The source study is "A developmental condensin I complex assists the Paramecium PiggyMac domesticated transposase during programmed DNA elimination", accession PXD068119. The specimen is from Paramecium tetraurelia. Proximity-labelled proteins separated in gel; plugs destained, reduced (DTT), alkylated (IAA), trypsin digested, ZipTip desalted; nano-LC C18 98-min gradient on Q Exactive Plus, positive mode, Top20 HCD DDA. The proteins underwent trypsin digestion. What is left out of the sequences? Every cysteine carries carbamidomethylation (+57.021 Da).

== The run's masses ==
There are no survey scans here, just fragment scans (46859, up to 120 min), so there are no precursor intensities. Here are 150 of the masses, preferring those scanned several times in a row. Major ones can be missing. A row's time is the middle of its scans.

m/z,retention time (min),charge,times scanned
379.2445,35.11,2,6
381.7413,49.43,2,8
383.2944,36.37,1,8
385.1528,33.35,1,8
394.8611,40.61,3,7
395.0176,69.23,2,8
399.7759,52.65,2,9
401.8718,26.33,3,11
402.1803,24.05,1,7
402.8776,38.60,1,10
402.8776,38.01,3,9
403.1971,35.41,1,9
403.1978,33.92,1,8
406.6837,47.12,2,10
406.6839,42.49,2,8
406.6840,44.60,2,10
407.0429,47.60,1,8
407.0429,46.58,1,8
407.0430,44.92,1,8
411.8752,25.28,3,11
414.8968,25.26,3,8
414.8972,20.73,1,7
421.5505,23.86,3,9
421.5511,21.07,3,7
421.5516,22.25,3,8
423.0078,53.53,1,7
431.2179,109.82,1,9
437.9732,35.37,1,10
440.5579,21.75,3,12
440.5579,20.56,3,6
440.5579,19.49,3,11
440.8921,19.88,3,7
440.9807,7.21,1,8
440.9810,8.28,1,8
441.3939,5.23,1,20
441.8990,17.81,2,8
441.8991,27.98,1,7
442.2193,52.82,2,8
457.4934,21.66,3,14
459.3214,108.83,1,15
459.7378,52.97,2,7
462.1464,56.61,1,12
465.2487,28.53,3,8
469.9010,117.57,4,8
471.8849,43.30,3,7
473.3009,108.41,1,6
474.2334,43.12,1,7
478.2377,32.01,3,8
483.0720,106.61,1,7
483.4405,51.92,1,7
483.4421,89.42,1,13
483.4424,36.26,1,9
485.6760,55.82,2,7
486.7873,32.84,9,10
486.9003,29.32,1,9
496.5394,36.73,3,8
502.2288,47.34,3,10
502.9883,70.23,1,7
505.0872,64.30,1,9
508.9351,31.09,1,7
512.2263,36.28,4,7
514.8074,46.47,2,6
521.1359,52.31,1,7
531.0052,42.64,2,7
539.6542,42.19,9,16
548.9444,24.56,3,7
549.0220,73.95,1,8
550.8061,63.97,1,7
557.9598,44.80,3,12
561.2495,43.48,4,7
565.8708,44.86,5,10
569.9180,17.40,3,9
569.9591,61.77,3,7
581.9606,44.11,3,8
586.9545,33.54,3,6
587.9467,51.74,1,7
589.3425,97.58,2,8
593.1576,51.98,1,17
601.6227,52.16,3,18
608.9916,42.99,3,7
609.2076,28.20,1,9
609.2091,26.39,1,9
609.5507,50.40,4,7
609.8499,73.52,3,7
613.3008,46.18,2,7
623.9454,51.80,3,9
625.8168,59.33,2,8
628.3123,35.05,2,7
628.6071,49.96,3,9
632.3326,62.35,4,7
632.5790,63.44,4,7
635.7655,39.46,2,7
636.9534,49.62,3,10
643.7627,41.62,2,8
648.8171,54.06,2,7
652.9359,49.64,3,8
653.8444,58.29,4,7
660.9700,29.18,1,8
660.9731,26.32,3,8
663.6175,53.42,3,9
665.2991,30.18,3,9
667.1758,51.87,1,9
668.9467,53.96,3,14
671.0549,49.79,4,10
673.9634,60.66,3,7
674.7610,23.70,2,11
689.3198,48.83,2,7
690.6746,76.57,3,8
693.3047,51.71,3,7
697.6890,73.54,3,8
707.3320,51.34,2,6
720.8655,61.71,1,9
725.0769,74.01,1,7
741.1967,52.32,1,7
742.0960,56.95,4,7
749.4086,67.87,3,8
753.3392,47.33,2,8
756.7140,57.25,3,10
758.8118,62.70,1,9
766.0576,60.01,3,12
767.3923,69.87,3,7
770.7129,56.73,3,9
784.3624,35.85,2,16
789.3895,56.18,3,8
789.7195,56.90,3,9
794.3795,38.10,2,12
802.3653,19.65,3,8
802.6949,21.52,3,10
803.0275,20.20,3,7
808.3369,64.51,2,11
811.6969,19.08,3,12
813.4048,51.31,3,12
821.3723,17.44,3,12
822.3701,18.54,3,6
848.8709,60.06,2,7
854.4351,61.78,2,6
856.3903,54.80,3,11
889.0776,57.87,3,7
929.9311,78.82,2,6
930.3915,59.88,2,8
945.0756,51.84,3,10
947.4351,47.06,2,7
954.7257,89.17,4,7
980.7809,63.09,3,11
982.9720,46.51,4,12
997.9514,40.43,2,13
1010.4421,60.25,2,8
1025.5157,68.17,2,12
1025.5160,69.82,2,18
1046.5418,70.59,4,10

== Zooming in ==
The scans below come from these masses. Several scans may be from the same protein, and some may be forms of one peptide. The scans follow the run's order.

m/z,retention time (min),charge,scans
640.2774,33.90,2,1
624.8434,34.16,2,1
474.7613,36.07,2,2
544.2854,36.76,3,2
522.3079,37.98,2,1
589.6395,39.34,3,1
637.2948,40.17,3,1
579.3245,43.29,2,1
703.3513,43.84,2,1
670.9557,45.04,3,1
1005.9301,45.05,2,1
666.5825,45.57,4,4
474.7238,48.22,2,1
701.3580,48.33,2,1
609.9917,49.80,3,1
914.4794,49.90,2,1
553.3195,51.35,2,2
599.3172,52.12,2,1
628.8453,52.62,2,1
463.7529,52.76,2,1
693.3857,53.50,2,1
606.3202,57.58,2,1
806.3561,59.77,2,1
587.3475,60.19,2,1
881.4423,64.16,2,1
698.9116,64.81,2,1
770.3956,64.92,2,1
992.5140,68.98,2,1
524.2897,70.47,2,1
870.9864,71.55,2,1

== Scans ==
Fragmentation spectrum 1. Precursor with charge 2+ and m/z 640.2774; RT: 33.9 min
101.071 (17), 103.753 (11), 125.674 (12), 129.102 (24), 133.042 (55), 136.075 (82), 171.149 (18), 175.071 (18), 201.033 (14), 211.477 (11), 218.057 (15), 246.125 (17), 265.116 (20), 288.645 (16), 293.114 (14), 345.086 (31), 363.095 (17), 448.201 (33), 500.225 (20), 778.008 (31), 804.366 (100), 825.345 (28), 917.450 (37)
Assignment: DSCLNLEGEDK [good, 90%]
Peaks accounted for:
448.201 → y(4)
804.366 → y(7)
917.450 → y(8)
363.095 → b(3)
129.102 → y(1)-H2O
345.086 → b(3)-H2O
175.071 → a(2)
133.042 → Imm-C(cam)

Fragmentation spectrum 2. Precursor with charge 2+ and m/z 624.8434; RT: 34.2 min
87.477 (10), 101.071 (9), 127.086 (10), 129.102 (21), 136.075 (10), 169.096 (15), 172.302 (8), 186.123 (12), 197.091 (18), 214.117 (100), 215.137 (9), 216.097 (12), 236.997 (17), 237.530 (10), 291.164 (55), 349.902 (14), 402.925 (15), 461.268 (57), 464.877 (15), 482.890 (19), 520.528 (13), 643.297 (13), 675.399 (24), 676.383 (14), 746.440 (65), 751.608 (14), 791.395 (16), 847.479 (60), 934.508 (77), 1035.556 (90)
Assignment: VNTSTATLGLSGK [firm, 99%]
Peaks accounted for:
291.164 → y(3)
461.268 → y(5)
675.399 → y(7)
746.440 → y(8)
847.479 → y(9)
934.508 → y(10)
1035.556 → y(11)
214.117 → b(2)
129.102 → y(1)-H2O
197.091 → b(2)-NH3
186.123 → a(2)
215.137 → int. TL
216.097 → int. NT

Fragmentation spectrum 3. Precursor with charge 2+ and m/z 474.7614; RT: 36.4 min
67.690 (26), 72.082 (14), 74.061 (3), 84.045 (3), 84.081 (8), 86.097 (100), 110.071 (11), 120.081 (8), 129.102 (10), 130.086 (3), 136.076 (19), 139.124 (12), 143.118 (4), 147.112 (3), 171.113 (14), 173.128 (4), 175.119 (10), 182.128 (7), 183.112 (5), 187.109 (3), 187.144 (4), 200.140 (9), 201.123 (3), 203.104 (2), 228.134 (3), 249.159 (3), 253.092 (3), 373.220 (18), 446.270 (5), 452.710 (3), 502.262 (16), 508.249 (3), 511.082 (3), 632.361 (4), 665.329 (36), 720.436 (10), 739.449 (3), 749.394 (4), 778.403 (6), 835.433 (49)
Assignment: IGLYEPTR [firm, 99%]
Peaks accounted for:
175.119 → y(1)
373.220 → y(3)
502.262 → y(4)
665.329 → y(5)
778.403 → y(6)
835.433 → y(7)
171.113 → b(2)
143.118 → a(2)
74.061 → Imm-T
84.045 → Imm-E-H2O
86.097 → Imm-L/I
136.076 → Imm-Y

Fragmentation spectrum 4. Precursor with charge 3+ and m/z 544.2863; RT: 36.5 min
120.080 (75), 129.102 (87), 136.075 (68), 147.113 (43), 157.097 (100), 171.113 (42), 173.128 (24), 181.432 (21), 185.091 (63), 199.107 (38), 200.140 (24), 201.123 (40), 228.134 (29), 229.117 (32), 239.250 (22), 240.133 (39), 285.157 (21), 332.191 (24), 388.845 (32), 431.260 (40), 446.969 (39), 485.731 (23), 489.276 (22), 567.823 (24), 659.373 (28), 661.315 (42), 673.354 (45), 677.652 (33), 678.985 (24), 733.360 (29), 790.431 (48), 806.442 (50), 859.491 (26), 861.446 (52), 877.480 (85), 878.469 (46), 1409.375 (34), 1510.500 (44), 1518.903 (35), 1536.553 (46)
Assignment: none found

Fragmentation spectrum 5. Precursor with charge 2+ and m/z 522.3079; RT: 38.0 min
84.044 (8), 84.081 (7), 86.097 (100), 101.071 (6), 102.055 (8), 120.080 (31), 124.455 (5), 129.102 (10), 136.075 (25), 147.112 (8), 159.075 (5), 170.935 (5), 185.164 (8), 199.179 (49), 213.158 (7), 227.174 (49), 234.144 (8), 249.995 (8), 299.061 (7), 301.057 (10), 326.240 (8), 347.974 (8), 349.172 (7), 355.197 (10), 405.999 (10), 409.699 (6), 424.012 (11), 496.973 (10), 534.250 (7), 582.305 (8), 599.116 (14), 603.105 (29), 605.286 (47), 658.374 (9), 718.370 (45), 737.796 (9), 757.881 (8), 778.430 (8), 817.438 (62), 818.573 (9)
Assignment: LLVLAGQSDK [firm, 99%]
Peaks accounted for:
147.112 → y(1)
349.172 → y(3)
534.250 → y(5)
605.286 → y(6)
718.370 → y(7)
817.438 → y(8)
227.174 → b(2)
326.240 → b(3)
129.102 → y(1)-H2O
199.179 → a(2)
185.164 → int. LV-CO
213.158 → int. LV
84.044 → Imm-Q-NH3
84.081 → Imm-K-NH3
86.097 → Imm-L/I
101.071 → Imm-Q

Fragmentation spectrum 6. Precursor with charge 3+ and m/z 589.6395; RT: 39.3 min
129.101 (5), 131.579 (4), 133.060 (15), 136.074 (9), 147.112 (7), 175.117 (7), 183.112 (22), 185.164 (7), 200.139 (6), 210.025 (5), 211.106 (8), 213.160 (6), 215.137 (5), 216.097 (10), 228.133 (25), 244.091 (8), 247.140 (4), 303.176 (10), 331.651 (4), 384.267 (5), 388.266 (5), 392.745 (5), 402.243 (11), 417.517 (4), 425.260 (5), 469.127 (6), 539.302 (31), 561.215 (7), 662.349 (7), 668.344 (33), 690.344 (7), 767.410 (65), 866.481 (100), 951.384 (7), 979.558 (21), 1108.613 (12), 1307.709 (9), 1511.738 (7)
Assignment: LNTDTNEIVVEHVGAR [firm, 99%]
Peaks accounted for:
175.117 → y(1)
303.176 → y(3)
402.243 → y(4)
539.302 → y(5)
668.344 → y(6)
767.410 → y(7)
866.481 → y(8)
979.558 → y(9)
1108.613 → y(10)
662.349 → y(12)++
228.133 → b(2)
211.106 → b(2)-NH3
200.139 → a(2)
185.164 → int. IV-CO
213.160 → int. IV
216.097 → int. NT
244.091 → int. NE

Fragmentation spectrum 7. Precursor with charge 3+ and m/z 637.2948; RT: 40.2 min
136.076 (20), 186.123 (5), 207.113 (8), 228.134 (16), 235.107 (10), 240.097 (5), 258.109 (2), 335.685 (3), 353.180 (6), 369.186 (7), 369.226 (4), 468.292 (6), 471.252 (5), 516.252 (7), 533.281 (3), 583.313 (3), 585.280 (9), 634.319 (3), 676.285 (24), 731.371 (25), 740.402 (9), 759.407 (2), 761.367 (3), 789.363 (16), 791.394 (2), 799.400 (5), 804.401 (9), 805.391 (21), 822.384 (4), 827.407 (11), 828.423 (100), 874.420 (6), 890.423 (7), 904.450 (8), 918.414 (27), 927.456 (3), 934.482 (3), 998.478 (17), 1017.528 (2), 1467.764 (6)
Assignment: YAVYDYHAQTDDVPPR [good, 90%]
Peaks accounted for:
369.226 → y(3)
468.292 → y(4)
583.313 → y(5)
799.400 → y(7)
927.456 → y(8)
998.478 → y(9)
235.107 → b(2)
207.113 → a(2)
136.076 → Imm-Y

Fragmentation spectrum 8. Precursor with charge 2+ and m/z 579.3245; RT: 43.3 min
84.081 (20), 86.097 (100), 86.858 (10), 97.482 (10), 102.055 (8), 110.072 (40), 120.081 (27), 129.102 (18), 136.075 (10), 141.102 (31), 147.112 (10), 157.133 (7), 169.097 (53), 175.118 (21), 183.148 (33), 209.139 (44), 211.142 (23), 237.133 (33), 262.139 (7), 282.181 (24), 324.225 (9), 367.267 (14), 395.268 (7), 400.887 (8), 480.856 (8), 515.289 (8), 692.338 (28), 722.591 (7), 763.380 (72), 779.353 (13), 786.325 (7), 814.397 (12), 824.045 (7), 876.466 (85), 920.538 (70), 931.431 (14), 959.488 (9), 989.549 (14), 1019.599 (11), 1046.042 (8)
Assignment: APIIAISTEDK [firm, 99%]
Peaks accounted for:
147.112 → y(1)
262.139 → y(2)
692.338 → y(6)
763.380 → y(7)
876.466 → y(8)
989.549 → y(9)
169.097 → b(2)
282.181 → b(3)
395.268 → b(4)
129.102 → y(1)-H2O
141.102 → a(2)
367.267 → a(4)
183.148 → int. PI-CO
211.142 → int. PI
324.225 → int. PII
84.081 → Imm-K-NH3
86.097 → Imm-L/I
102.055 → Imm-E

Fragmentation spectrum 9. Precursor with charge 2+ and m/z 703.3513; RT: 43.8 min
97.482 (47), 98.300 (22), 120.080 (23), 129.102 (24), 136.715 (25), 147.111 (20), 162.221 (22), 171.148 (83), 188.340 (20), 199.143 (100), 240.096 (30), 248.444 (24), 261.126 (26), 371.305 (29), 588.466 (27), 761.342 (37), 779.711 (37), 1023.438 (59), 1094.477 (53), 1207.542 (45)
Assignment: VVIADFNQEAGDK [good, 90%]
Peaks accounted for:
147.111 → y(1)
761.342 → y(7)
1023.438 → y(9)
1094.477 → y(10)
1207.542 → y(11)
199.143 → b(2)
129.102 → y(1)-H2O
171.148 → a(2)
120.080 → Imm-F

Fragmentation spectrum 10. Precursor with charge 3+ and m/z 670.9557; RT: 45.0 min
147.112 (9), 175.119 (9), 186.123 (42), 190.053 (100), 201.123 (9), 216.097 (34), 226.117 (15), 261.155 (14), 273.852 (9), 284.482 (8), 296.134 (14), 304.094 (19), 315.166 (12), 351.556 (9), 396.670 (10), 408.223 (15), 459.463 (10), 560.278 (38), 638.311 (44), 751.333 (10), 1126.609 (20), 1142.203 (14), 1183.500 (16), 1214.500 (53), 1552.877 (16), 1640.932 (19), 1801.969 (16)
Assignment: [Acetyl]-M[Oxidation]NVGTHVSDDCVTEFNK [good, 90%]
Peaks accounted for:
147.112 → y(1)
261.155 → y(2)
408.223 → y(3)
638.311 → y(5)
1214.500 → y(10)
190.053 → b(1)
304.094 → b(2)
201.123 → int. VT
296.134 → int. GTH

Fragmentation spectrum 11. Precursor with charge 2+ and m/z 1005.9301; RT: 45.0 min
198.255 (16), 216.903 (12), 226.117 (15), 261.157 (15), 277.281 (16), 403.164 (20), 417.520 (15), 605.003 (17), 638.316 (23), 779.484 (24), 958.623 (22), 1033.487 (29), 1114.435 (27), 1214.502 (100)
The same neutral mass as scan 10, at another charge and at about the same time. Shared peaks include that scan's y(2), y(5) and y(10).
Assignment: [Acetyl]-M[Oxidation]NVGTHVSDDCVTEFNK [good, 90%]
Peaks accounted for:
261.157 → y(2)
638.316 → y(5)
1214.502 → y(10)
403.164 → b(3)
1114.435 → b(10)

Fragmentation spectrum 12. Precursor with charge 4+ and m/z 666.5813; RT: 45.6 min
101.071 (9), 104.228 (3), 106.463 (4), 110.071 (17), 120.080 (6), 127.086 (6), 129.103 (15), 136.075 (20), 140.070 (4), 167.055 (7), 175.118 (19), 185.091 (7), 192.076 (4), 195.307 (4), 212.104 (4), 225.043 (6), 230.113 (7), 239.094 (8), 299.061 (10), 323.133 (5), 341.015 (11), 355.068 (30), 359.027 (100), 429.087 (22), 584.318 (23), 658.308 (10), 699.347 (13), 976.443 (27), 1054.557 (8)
Assignment: no peptide assigned

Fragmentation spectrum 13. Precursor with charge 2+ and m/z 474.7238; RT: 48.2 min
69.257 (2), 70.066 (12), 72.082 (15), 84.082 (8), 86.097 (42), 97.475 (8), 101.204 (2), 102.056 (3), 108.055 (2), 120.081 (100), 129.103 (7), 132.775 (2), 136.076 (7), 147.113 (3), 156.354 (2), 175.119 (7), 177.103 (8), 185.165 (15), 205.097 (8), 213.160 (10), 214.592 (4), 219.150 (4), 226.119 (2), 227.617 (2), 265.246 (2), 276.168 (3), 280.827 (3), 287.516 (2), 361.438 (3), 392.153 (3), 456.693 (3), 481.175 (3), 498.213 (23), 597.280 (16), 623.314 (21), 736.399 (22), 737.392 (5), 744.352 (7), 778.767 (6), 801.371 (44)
Assignment: FGFVCYR [firm, 99%]
Peaks accounted for:
175.119 → y(1)
498.213 → y(3)
597.280 → y(4)
744.352 → y(5)
801.371 → y(6)
205.097 → b(2)
177.103 → a(2)
72.082 → Imm-V
120.081 → Imm-F
136.076 → Imm-Y

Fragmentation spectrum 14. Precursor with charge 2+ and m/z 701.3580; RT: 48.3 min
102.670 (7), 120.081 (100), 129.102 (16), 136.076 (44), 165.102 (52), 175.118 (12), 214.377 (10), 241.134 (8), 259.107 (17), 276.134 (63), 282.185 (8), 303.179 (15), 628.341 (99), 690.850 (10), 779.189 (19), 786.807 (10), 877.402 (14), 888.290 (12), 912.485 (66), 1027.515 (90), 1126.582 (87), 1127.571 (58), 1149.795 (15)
Assignment: FQVDGNLPVEQR [firm, 99%]
Peaks accounted for:
175.118 → y(1)
303.179 → y(2)
628.341 → y(5)
912.485 → y(8)
1027.515 → y(9)
1126.582 → y(10)
276.134 → b(2)
259.107 → b(2)-NH3
120.081 → Imm-F

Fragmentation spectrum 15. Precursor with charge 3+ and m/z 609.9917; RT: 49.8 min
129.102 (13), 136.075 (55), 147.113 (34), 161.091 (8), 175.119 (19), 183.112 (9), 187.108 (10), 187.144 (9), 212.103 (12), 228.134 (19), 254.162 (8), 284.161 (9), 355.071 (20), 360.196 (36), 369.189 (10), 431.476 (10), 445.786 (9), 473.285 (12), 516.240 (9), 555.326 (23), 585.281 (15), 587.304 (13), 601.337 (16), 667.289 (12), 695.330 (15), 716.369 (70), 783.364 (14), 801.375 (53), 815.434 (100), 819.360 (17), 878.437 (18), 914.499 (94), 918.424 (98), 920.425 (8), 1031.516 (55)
Assignment: LNTETNQIVVDQIGQR [firm, 99%]
Peaks accounted for:
175.119 → y(1)
360.196 → y(3)
473.285 → y(4)
601.337 → y(5)
716.369 → y(6)
815.434 → y(7)
914.499 → y(8)
228.134 → b(2)
801.375 → b(7)
783.364 → b(7)-H2O

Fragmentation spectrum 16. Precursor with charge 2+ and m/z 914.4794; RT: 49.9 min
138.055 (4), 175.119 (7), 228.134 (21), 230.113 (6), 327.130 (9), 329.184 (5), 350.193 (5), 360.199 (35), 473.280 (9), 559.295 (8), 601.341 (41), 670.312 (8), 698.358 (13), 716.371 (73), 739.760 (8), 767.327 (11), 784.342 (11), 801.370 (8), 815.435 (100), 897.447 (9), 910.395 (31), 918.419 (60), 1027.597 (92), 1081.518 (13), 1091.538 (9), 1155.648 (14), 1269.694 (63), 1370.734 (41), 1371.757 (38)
The same neutral mass as scan 15, at another charge and at about the same time. The peaks in common include that scan's b(2), b(7), y(1), y(3), y(4), y(5), y(6) and y(7).
Assignment: LNTETNQIVVDQIGQR [firm, 99%]
Peaks accounted for:
175.119 → y(1)
360.199 → y(3)
473.280 → y(4)
601.341 → y(5)
716.371 → y(6)
815.435 → y(7)
1027.597 → y(9)
1155.648 → y(10)
1269.694 → y(11)
1370.734 → y(12)
228.134 → b(2)
329.184 → b(3)
801.370 → b(7)
698.358 → y(6)-H2O
784.342 → b(7)-NH3
897.447 → b(8)-NH3

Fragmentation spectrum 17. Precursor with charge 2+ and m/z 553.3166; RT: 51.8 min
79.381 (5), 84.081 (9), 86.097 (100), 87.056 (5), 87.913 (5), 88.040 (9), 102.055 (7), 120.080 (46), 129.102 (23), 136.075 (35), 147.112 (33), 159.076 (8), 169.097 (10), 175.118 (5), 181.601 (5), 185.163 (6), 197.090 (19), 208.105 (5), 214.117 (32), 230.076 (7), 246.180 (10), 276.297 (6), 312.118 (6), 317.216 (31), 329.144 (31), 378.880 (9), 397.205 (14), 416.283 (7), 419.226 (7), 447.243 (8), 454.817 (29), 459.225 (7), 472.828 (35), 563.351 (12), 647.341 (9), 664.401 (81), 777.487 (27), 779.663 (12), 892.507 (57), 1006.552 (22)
Assignment: VNDLTFVAVK [firm, 99%]
Peaks accounted for:
147.112 → y(1)
246.180 → y(2)
317.216 → y(3)
416.283 → y(4)
563.351 → y(5)
664.401 → y(6)
777.487 → y(7)
892.507 → y(8)
1006.552 → y(9)
214.117 → b(2)
329.144 → b(3)
129.102 → y(1)-H2O
197.090 → b(2)-NH3
312.118 → b(3)-NH3
230.076 → int. ND
419.226 → int. TFVA
84.081 → Imm-K-NH3
86.097 → Imm-L/I
87.056 → Imm-N
88.040 → Imm-D
120.080 → Imm-F

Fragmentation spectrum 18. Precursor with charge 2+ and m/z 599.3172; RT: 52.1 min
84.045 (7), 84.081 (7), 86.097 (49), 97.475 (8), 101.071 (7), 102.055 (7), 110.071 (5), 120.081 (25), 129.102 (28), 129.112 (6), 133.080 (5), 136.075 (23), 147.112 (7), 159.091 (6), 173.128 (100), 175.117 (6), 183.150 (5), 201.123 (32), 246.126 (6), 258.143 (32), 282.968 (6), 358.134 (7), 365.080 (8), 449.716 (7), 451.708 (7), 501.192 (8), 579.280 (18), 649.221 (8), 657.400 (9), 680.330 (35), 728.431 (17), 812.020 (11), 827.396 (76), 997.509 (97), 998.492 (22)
Assignment: TVGLFTYGSPR [firm, 99%]
Peaks accounted for:
175.117 → y(1)
579.280 → y(5)
680.330 → y(6)
827.396 → y(7)
997.509 → y(9)
201.123 → b(2)
258.143 → b(3)
173.128 → a(2)
86.097 → Imm-L/I
120.081 → Imm-F
129.112 → Imm-R
136.075 → Imm-Y

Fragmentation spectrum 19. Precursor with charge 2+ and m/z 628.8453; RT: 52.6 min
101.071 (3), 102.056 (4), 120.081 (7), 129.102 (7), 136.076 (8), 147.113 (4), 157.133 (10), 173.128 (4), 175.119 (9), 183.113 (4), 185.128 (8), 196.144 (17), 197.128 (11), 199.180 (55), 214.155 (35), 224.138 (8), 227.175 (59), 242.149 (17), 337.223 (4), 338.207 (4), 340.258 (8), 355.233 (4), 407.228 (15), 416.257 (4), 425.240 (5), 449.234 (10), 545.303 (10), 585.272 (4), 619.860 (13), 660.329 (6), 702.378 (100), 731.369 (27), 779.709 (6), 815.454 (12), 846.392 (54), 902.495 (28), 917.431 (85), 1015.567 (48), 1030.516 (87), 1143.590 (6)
Assignment: ILLADADELQR [firm, 99%]
Peaks accounted for:
175.119 → y(1)
416.257 → y(3)
545.303 → y(4)
660.329 → y(5)
731.369 → y(6)
846.392 → y(7)
917.431 → y(8)
1030.516 → y(9)
1143.590 → y(10)
227.175 → b(2)
340.258 → b(3)
199.180 → a(2)
157.133 → int. LA-CO
185.128 → int. LA
101.071 → Imm-Q
102.056 → Imm-E
Probable second peptide in the scan: QILSLPGVQSSK, 2+, precursor 628.86. Ions: y(1) 147.113, b(2) 242.149, b(3) 355.233, y(4) 449.234, y(7) 702.378, y(9) 902.495

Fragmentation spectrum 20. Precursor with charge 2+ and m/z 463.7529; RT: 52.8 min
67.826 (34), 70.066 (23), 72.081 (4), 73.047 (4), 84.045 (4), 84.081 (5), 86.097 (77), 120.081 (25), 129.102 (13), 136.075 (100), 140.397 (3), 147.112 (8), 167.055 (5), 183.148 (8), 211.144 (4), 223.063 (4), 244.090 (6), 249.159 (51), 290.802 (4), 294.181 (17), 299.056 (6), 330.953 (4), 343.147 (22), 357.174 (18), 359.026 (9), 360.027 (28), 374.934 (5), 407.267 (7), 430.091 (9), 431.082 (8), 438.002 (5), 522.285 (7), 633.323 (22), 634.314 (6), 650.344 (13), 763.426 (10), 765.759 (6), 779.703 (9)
Assignment: YIQDLFK [good, 90%]
Peaks accounted for:
147.112 → y(1)
294.181 → y(2)
407.267 → y(3)
522.285 → y(4)
650.344 → y(5)
763.426 → y(6)
633.323 → b(5)
129.102 → y(1)-H2O
249.159 → a(2)
244.090 → int. QD
357.174 → int. IQD
84.045 → Imm-Q-NH3
84.081 → Imm-K-NH3
86.097 → Imm-L/I
120.081 → Imm-F
136.075 → Imm-Y

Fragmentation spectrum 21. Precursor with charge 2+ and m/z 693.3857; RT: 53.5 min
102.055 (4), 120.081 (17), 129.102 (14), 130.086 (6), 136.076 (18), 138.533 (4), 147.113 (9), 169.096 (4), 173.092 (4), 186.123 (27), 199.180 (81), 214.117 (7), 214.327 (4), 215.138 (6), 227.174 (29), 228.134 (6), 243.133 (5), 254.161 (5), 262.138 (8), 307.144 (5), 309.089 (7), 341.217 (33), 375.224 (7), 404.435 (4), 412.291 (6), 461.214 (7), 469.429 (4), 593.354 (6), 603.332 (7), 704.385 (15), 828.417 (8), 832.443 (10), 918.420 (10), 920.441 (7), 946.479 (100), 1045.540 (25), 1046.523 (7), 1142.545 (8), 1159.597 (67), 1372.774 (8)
Assignment: LINVNQTDILDK [firm, 99%]
Peaks accounted for:
147.113 → y(1)
262.138 → y(2)
375.224 → y(3)
603.332 → y(5)
704.385 → y(6)
832.443 → y(7)
946.479 → y(8)
1045.540 → y(9)
1159.597 → y(10)
227.174 → b(2)
341.217 → b(3)
129.102 → y(1)-H2O
130.086 → y(1)-NH3
199.180 → a(2)
186.123 → int. NV-CO
214.117 → int. NV
228.134 → int. IN

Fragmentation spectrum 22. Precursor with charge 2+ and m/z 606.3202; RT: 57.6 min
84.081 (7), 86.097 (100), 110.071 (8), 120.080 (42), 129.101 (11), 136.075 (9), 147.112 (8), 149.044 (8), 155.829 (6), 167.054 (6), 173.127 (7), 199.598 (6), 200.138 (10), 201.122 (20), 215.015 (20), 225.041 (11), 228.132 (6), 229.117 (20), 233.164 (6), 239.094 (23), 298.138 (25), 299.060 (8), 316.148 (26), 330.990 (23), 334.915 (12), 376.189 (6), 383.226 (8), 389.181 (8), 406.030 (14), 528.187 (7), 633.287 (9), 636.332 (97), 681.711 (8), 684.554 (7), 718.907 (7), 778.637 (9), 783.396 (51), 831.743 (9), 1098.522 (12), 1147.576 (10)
Assignment: LDSLFPGYATK [firm, 98%]
Peaks accounted for:
147.112 → y(1)
636.332 → y(6)
783.396 → y(7)
229.117 → b(2)
316.148 → b(3)
129.101 → y(1)-H2O
298.138 → b(3)-H2O
201.122 → a(2)
389.181 → int. PGYA
84.081 → Imm-K-NH3
86.097 → Imm-L/I
120.080 → Imm-F
136.075 → Imm-Y

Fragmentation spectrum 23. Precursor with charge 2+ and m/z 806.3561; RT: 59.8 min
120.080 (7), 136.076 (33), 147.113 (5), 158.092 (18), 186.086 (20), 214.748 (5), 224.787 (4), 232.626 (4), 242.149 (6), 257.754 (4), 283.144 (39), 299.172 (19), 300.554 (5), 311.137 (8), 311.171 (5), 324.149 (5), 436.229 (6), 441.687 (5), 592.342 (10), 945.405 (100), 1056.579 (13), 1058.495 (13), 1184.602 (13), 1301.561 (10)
Assignment: YFENLGSSYDFNR [fair, 75%]
Peaks accounted for:
436.229 → y(3)
945.405 → y(8)
1058.495 → y(9)
1301.561 → y(11)
311.137 → b(2)
158.092 → y(1)-NH3
283.144 → a(2)
120.080 → Imm-F
136.076 → Imm-Y

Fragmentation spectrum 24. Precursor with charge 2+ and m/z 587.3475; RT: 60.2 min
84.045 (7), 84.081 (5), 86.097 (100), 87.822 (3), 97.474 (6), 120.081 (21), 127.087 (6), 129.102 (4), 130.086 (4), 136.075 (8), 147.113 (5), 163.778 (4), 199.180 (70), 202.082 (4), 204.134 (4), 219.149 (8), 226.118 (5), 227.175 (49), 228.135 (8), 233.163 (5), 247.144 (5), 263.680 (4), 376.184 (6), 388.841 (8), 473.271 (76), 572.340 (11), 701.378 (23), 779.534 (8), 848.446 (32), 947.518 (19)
Assignment: LIVFEVPQTK [firm, 99%]
Peaks accounted for:
147.113 → y(1)
473.271 → y(4)
572.340 → y(5)
701.378 → y(6)
848.446 → y(7)
947.518 → y(8)
227.175 → b(2)
129.102 → y(1)-H2O
130.086 → y(1)-NH3
199.180 → a(2)
219.149 → int. VF-CO
226.118 → int. PQ
247.144 → int. VF
376.184 → int. VFE
84.045 → Imm-E-H2O
84.081 → Imm-K-NH3
86.097 → Imm-L/I
120.081 → Imm-F

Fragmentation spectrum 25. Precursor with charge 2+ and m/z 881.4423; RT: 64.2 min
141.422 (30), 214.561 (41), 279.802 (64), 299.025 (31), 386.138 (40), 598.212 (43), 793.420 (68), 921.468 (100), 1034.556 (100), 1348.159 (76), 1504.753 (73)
Assignment: QEDNQLLQGVEIYGR [good, 90%]
Peaks accounted for:
793.420 → y(7)
921.468 → y(8)
1034.556 → y(9)
1504.753 → y(13)
598.212 → b(5)-NH3

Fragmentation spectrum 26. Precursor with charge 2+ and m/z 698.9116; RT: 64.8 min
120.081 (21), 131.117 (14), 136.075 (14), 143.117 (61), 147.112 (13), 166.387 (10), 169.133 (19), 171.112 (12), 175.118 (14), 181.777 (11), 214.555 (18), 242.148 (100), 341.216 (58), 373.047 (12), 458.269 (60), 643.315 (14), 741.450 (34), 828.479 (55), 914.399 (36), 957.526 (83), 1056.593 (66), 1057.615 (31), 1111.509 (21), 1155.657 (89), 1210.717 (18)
Assignment: LQVVESGLIPSVR [firm, 99%]
Peaks accounted for:
175.118 → y(1)
458.269 → y(4)
741.450 → y(7)
828.479 → y(8)
957.526 → y(9)
1056.593 → y(10)
1155.657 → y(11)
242.148 → b(2)
341.216 → b(3)
143.117 → int. GL-CO
171.112 → int. GL

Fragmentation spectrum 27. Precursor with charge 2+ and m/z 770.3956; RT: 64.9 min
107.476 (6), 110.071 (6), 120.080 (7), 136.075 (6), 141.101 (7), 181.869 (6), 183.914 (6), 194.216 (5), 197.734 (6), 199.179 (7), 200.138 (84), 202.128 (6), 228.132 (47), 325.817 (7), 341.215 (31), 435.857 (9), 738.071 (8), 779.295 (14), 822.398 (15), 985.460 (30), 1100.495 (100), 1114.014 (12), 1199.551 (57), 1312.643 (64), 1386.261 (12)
Assignment: NILVDYENLQYR [good, 90%]
Peaks accounted for:
822.398 → y(6)
985.460 → y(7)
1100.495 → y(8)
1199.551 → y(9)
1312.643 → y(10)
228.132 → b(2)
341.215 → b(3)
200.138 → a(2)
136.075 → Imm-Y

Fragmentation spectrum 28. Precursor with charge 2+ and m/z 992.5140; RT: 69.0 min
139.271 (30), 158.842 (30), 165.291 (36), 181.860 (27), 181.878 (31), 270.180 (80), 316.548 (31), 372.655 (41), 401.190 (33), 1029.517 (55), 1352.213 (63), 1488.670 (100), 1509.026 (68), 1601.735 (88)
Assignment: GIVLLGGSEENPDESNILK [tentative, 60%]
Peaks accounted for:
1029.517 → y(9)
1488.670 → y(14)
1601.735 → y(15)
270.180 → b(3)

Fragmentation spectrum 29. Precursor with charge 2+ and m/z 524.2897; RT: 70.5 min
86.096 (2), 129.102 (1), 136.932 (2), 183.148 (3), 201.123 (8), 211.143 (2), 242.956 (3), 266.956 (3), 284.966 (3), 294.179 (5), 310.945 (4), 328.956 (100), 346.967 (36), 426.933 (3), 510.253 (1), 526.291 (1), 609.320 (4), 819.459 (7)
Assignment: DLPLVTDFK [good, 90%]
Peaks accounted for:
294.179 → y(2)
510.253 → y(4)
609.320 → y(5)
819.459 → y(7)
129.102 → y(1)-H2O
201.123 → a(2)
86.096 → Imm-L/I

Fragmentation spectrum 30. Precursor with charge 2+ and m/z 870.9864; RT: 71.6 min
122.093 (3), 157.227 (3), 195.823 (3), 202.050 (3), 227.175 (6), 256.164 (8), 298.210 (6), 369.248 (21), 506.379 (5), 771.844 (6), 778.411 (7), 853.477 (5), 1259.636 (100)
Assignment: IIAALPIDQQFQEVR [good, 90%]
Peaks accounted for:
1259.636 → y(10)
227.175 → b(2)
298.210 → b(3)
369.248 → b(4)
256.164 → int. IAA

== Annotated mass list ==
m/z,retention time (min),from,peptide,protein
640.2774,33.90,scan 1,DSCLNLEGEDK,Myb-like domain-containing protein (A0CPX3)
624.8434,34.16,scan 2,VNTSTATLGLSGK,Uncharacterized protein (A0CY71)
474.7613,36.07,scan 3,IGLYEPTR,Mitochondrial carrier protein (A0BLZ2)
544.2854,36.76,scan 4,unlabelled,-
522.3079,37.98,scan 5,LLVLAGQSDK,Uncharacterized protein (A0CHF2)
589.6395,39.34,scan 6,LNTDTNEIVVEHVGAR,ADF-H domain-containing protein (A0EA56)
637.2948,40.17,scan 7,YAVYDYHAQTDDVPPR,ADF-H domain-containing protein (A0EA56)
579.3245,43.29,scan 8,APIIAISTEDK,Pyruvate kinase (A0CM32)
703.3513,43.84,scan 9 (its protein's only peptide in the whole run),VVIADFNQEAGDK,Uncharacterized protein (A0BS37) (rests on one peptide)
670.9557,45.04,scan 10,[Acetyl]-M[Oxidation]NVGTHVSDDCVTEFNK,ADF-H domain-containing protein (A0EA56)
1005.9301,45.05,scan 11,[Acetyl]-M[Oxidation]NVGTHVSDDCVTEFNK,ADF-H domain-containing protein (A0EA56)
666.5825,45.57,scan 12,unlabelled,-
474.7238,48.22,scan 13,FGFVCYR,VWFA domain-containing protein (A0DBV9)
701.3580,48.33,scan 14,FQVDGNLPVEQR,Mitochondrial carrier protein (A0BLZ2)
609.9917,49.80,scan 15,LNTETNQIVVDQIGQR,a variant or close relative of ADF-H domain-containing protein (A0EA56)
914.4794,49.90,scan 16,LNTETNQIVVDQIGQR,a variant or close relative of ADF-H domain-containing protein (A0EA56)
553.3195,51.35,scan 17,VNDLTFVAVK,Uncharacterized protein (A0CY71)
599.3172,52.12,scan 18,TVGLFTYGSPR,Fungal lipase-type domain-containing protein (A0DZI5)
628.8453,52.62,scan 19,ILLADADELQR,K Homology domain-containing protein (A0CRV2)
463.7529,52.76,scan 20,YIQDLFK,a variant or close relative of Myb-like domain-containing protein (A0CPX3)
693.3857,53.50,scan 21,LINVNQTDILDK,VWFA domain-containing protein (A0DBV9)
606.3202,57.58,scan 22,LDSLFPGYATK,Fungal lipase-type domain-containing protein (A0DZI5)
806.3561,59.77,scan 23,YFENLGSSYDFNR (uncertain),"Serine/threonine-protein phosphatase 2A 55 kDa regulatory subunit B (A0D7U9), if the peptide is right"
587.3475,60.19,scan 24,LIVFEVPQTK,Serine/threonine-protein phosphatase 2A 55 kDa regulatory subunit B (A0D7U9)
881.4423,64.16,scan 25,QEDNQLLQGVEIYGR,Myb-like domain-containing protein (A0CPX3)
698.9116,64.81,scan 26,LQVVESGLIPSVR,Serine/threonine-protein phosphatase 2A 55 kDa regulatory subunit B (A0D7U9)
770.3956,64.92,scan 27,NILVDYENLQYR,CAP-Gly domain-containing protein (A0EB06)
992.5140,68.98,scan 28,GIVLLGGSEENPDESNILK (uncertain),"Pyruvate kinase (A0CM32), if the peptide is right"
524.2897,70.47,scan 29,DLPLVTDFK,CAP-Gly domain-containing protein (A0EB06)
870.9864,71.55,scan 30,IIAALPIDQQFQEVR,Uncharacterized protein (A0CHF2)

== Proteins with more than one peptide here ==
- Scans 1, 20 and 25: 3 peptides of Myb-like domain-containing protein (GSPATT00009232001, A0CPX3) or of its close relatives.
- Scans 2 and 17: 2 peptides of Uncharacterized protein (GSPATT00039076001, A0CY71). These scans cover residues 155-164 and 258-270 of its 310 residues.
- Scans 3 and 14: 2 peptides of Mitochondrial carrier protein (GSPATT00030193001, A0BLZ2). These scans cover residues 92-99 and 141-152 of its 301 residues.
- Scans 5 and 30: 2 peptides of Uncharacterized protein (GSPATT00038321001, A0CHF2). These scans cover residues 259-273 and 482-491 of its 943 residues.
- Scans 6, 7, 10, 11, 15 and 16: 4 peptides of ADF-H domain-containing protein (GSPATT00024905001, A0EA56) or of its close relatives.
- Scans 13 and 21: 2 peptides of VWFA domain-containing protein (GSPATT00015403001, A0DBV9). These scans cover residues 295-301 and 413-424 of its 467 residues.
- Scans 18 and 22: 2 peptides of Fungal lipase-type domain-containing protein (GSPATT00021619001, A0DZI5). These scans cover residues 130-140 and 171-181 of its 270 residues.
- Scans 24 and 26: 2 peptides of Serine/threonine-protein phosphatase 2A 55 kDa regulatory subunit B (GSPATT00014083001, A0D7U9). These scans cover residues 48-57 and 138-150 of its 416 residues. Scan 23 may belong here too.
- Scans 27 and 29: 2 peptides of CAP-Gly domain-containing protein (GSPATT00025207001, A0EB06). These scans cover residues 309-320 and 365-373 of its 602 residues.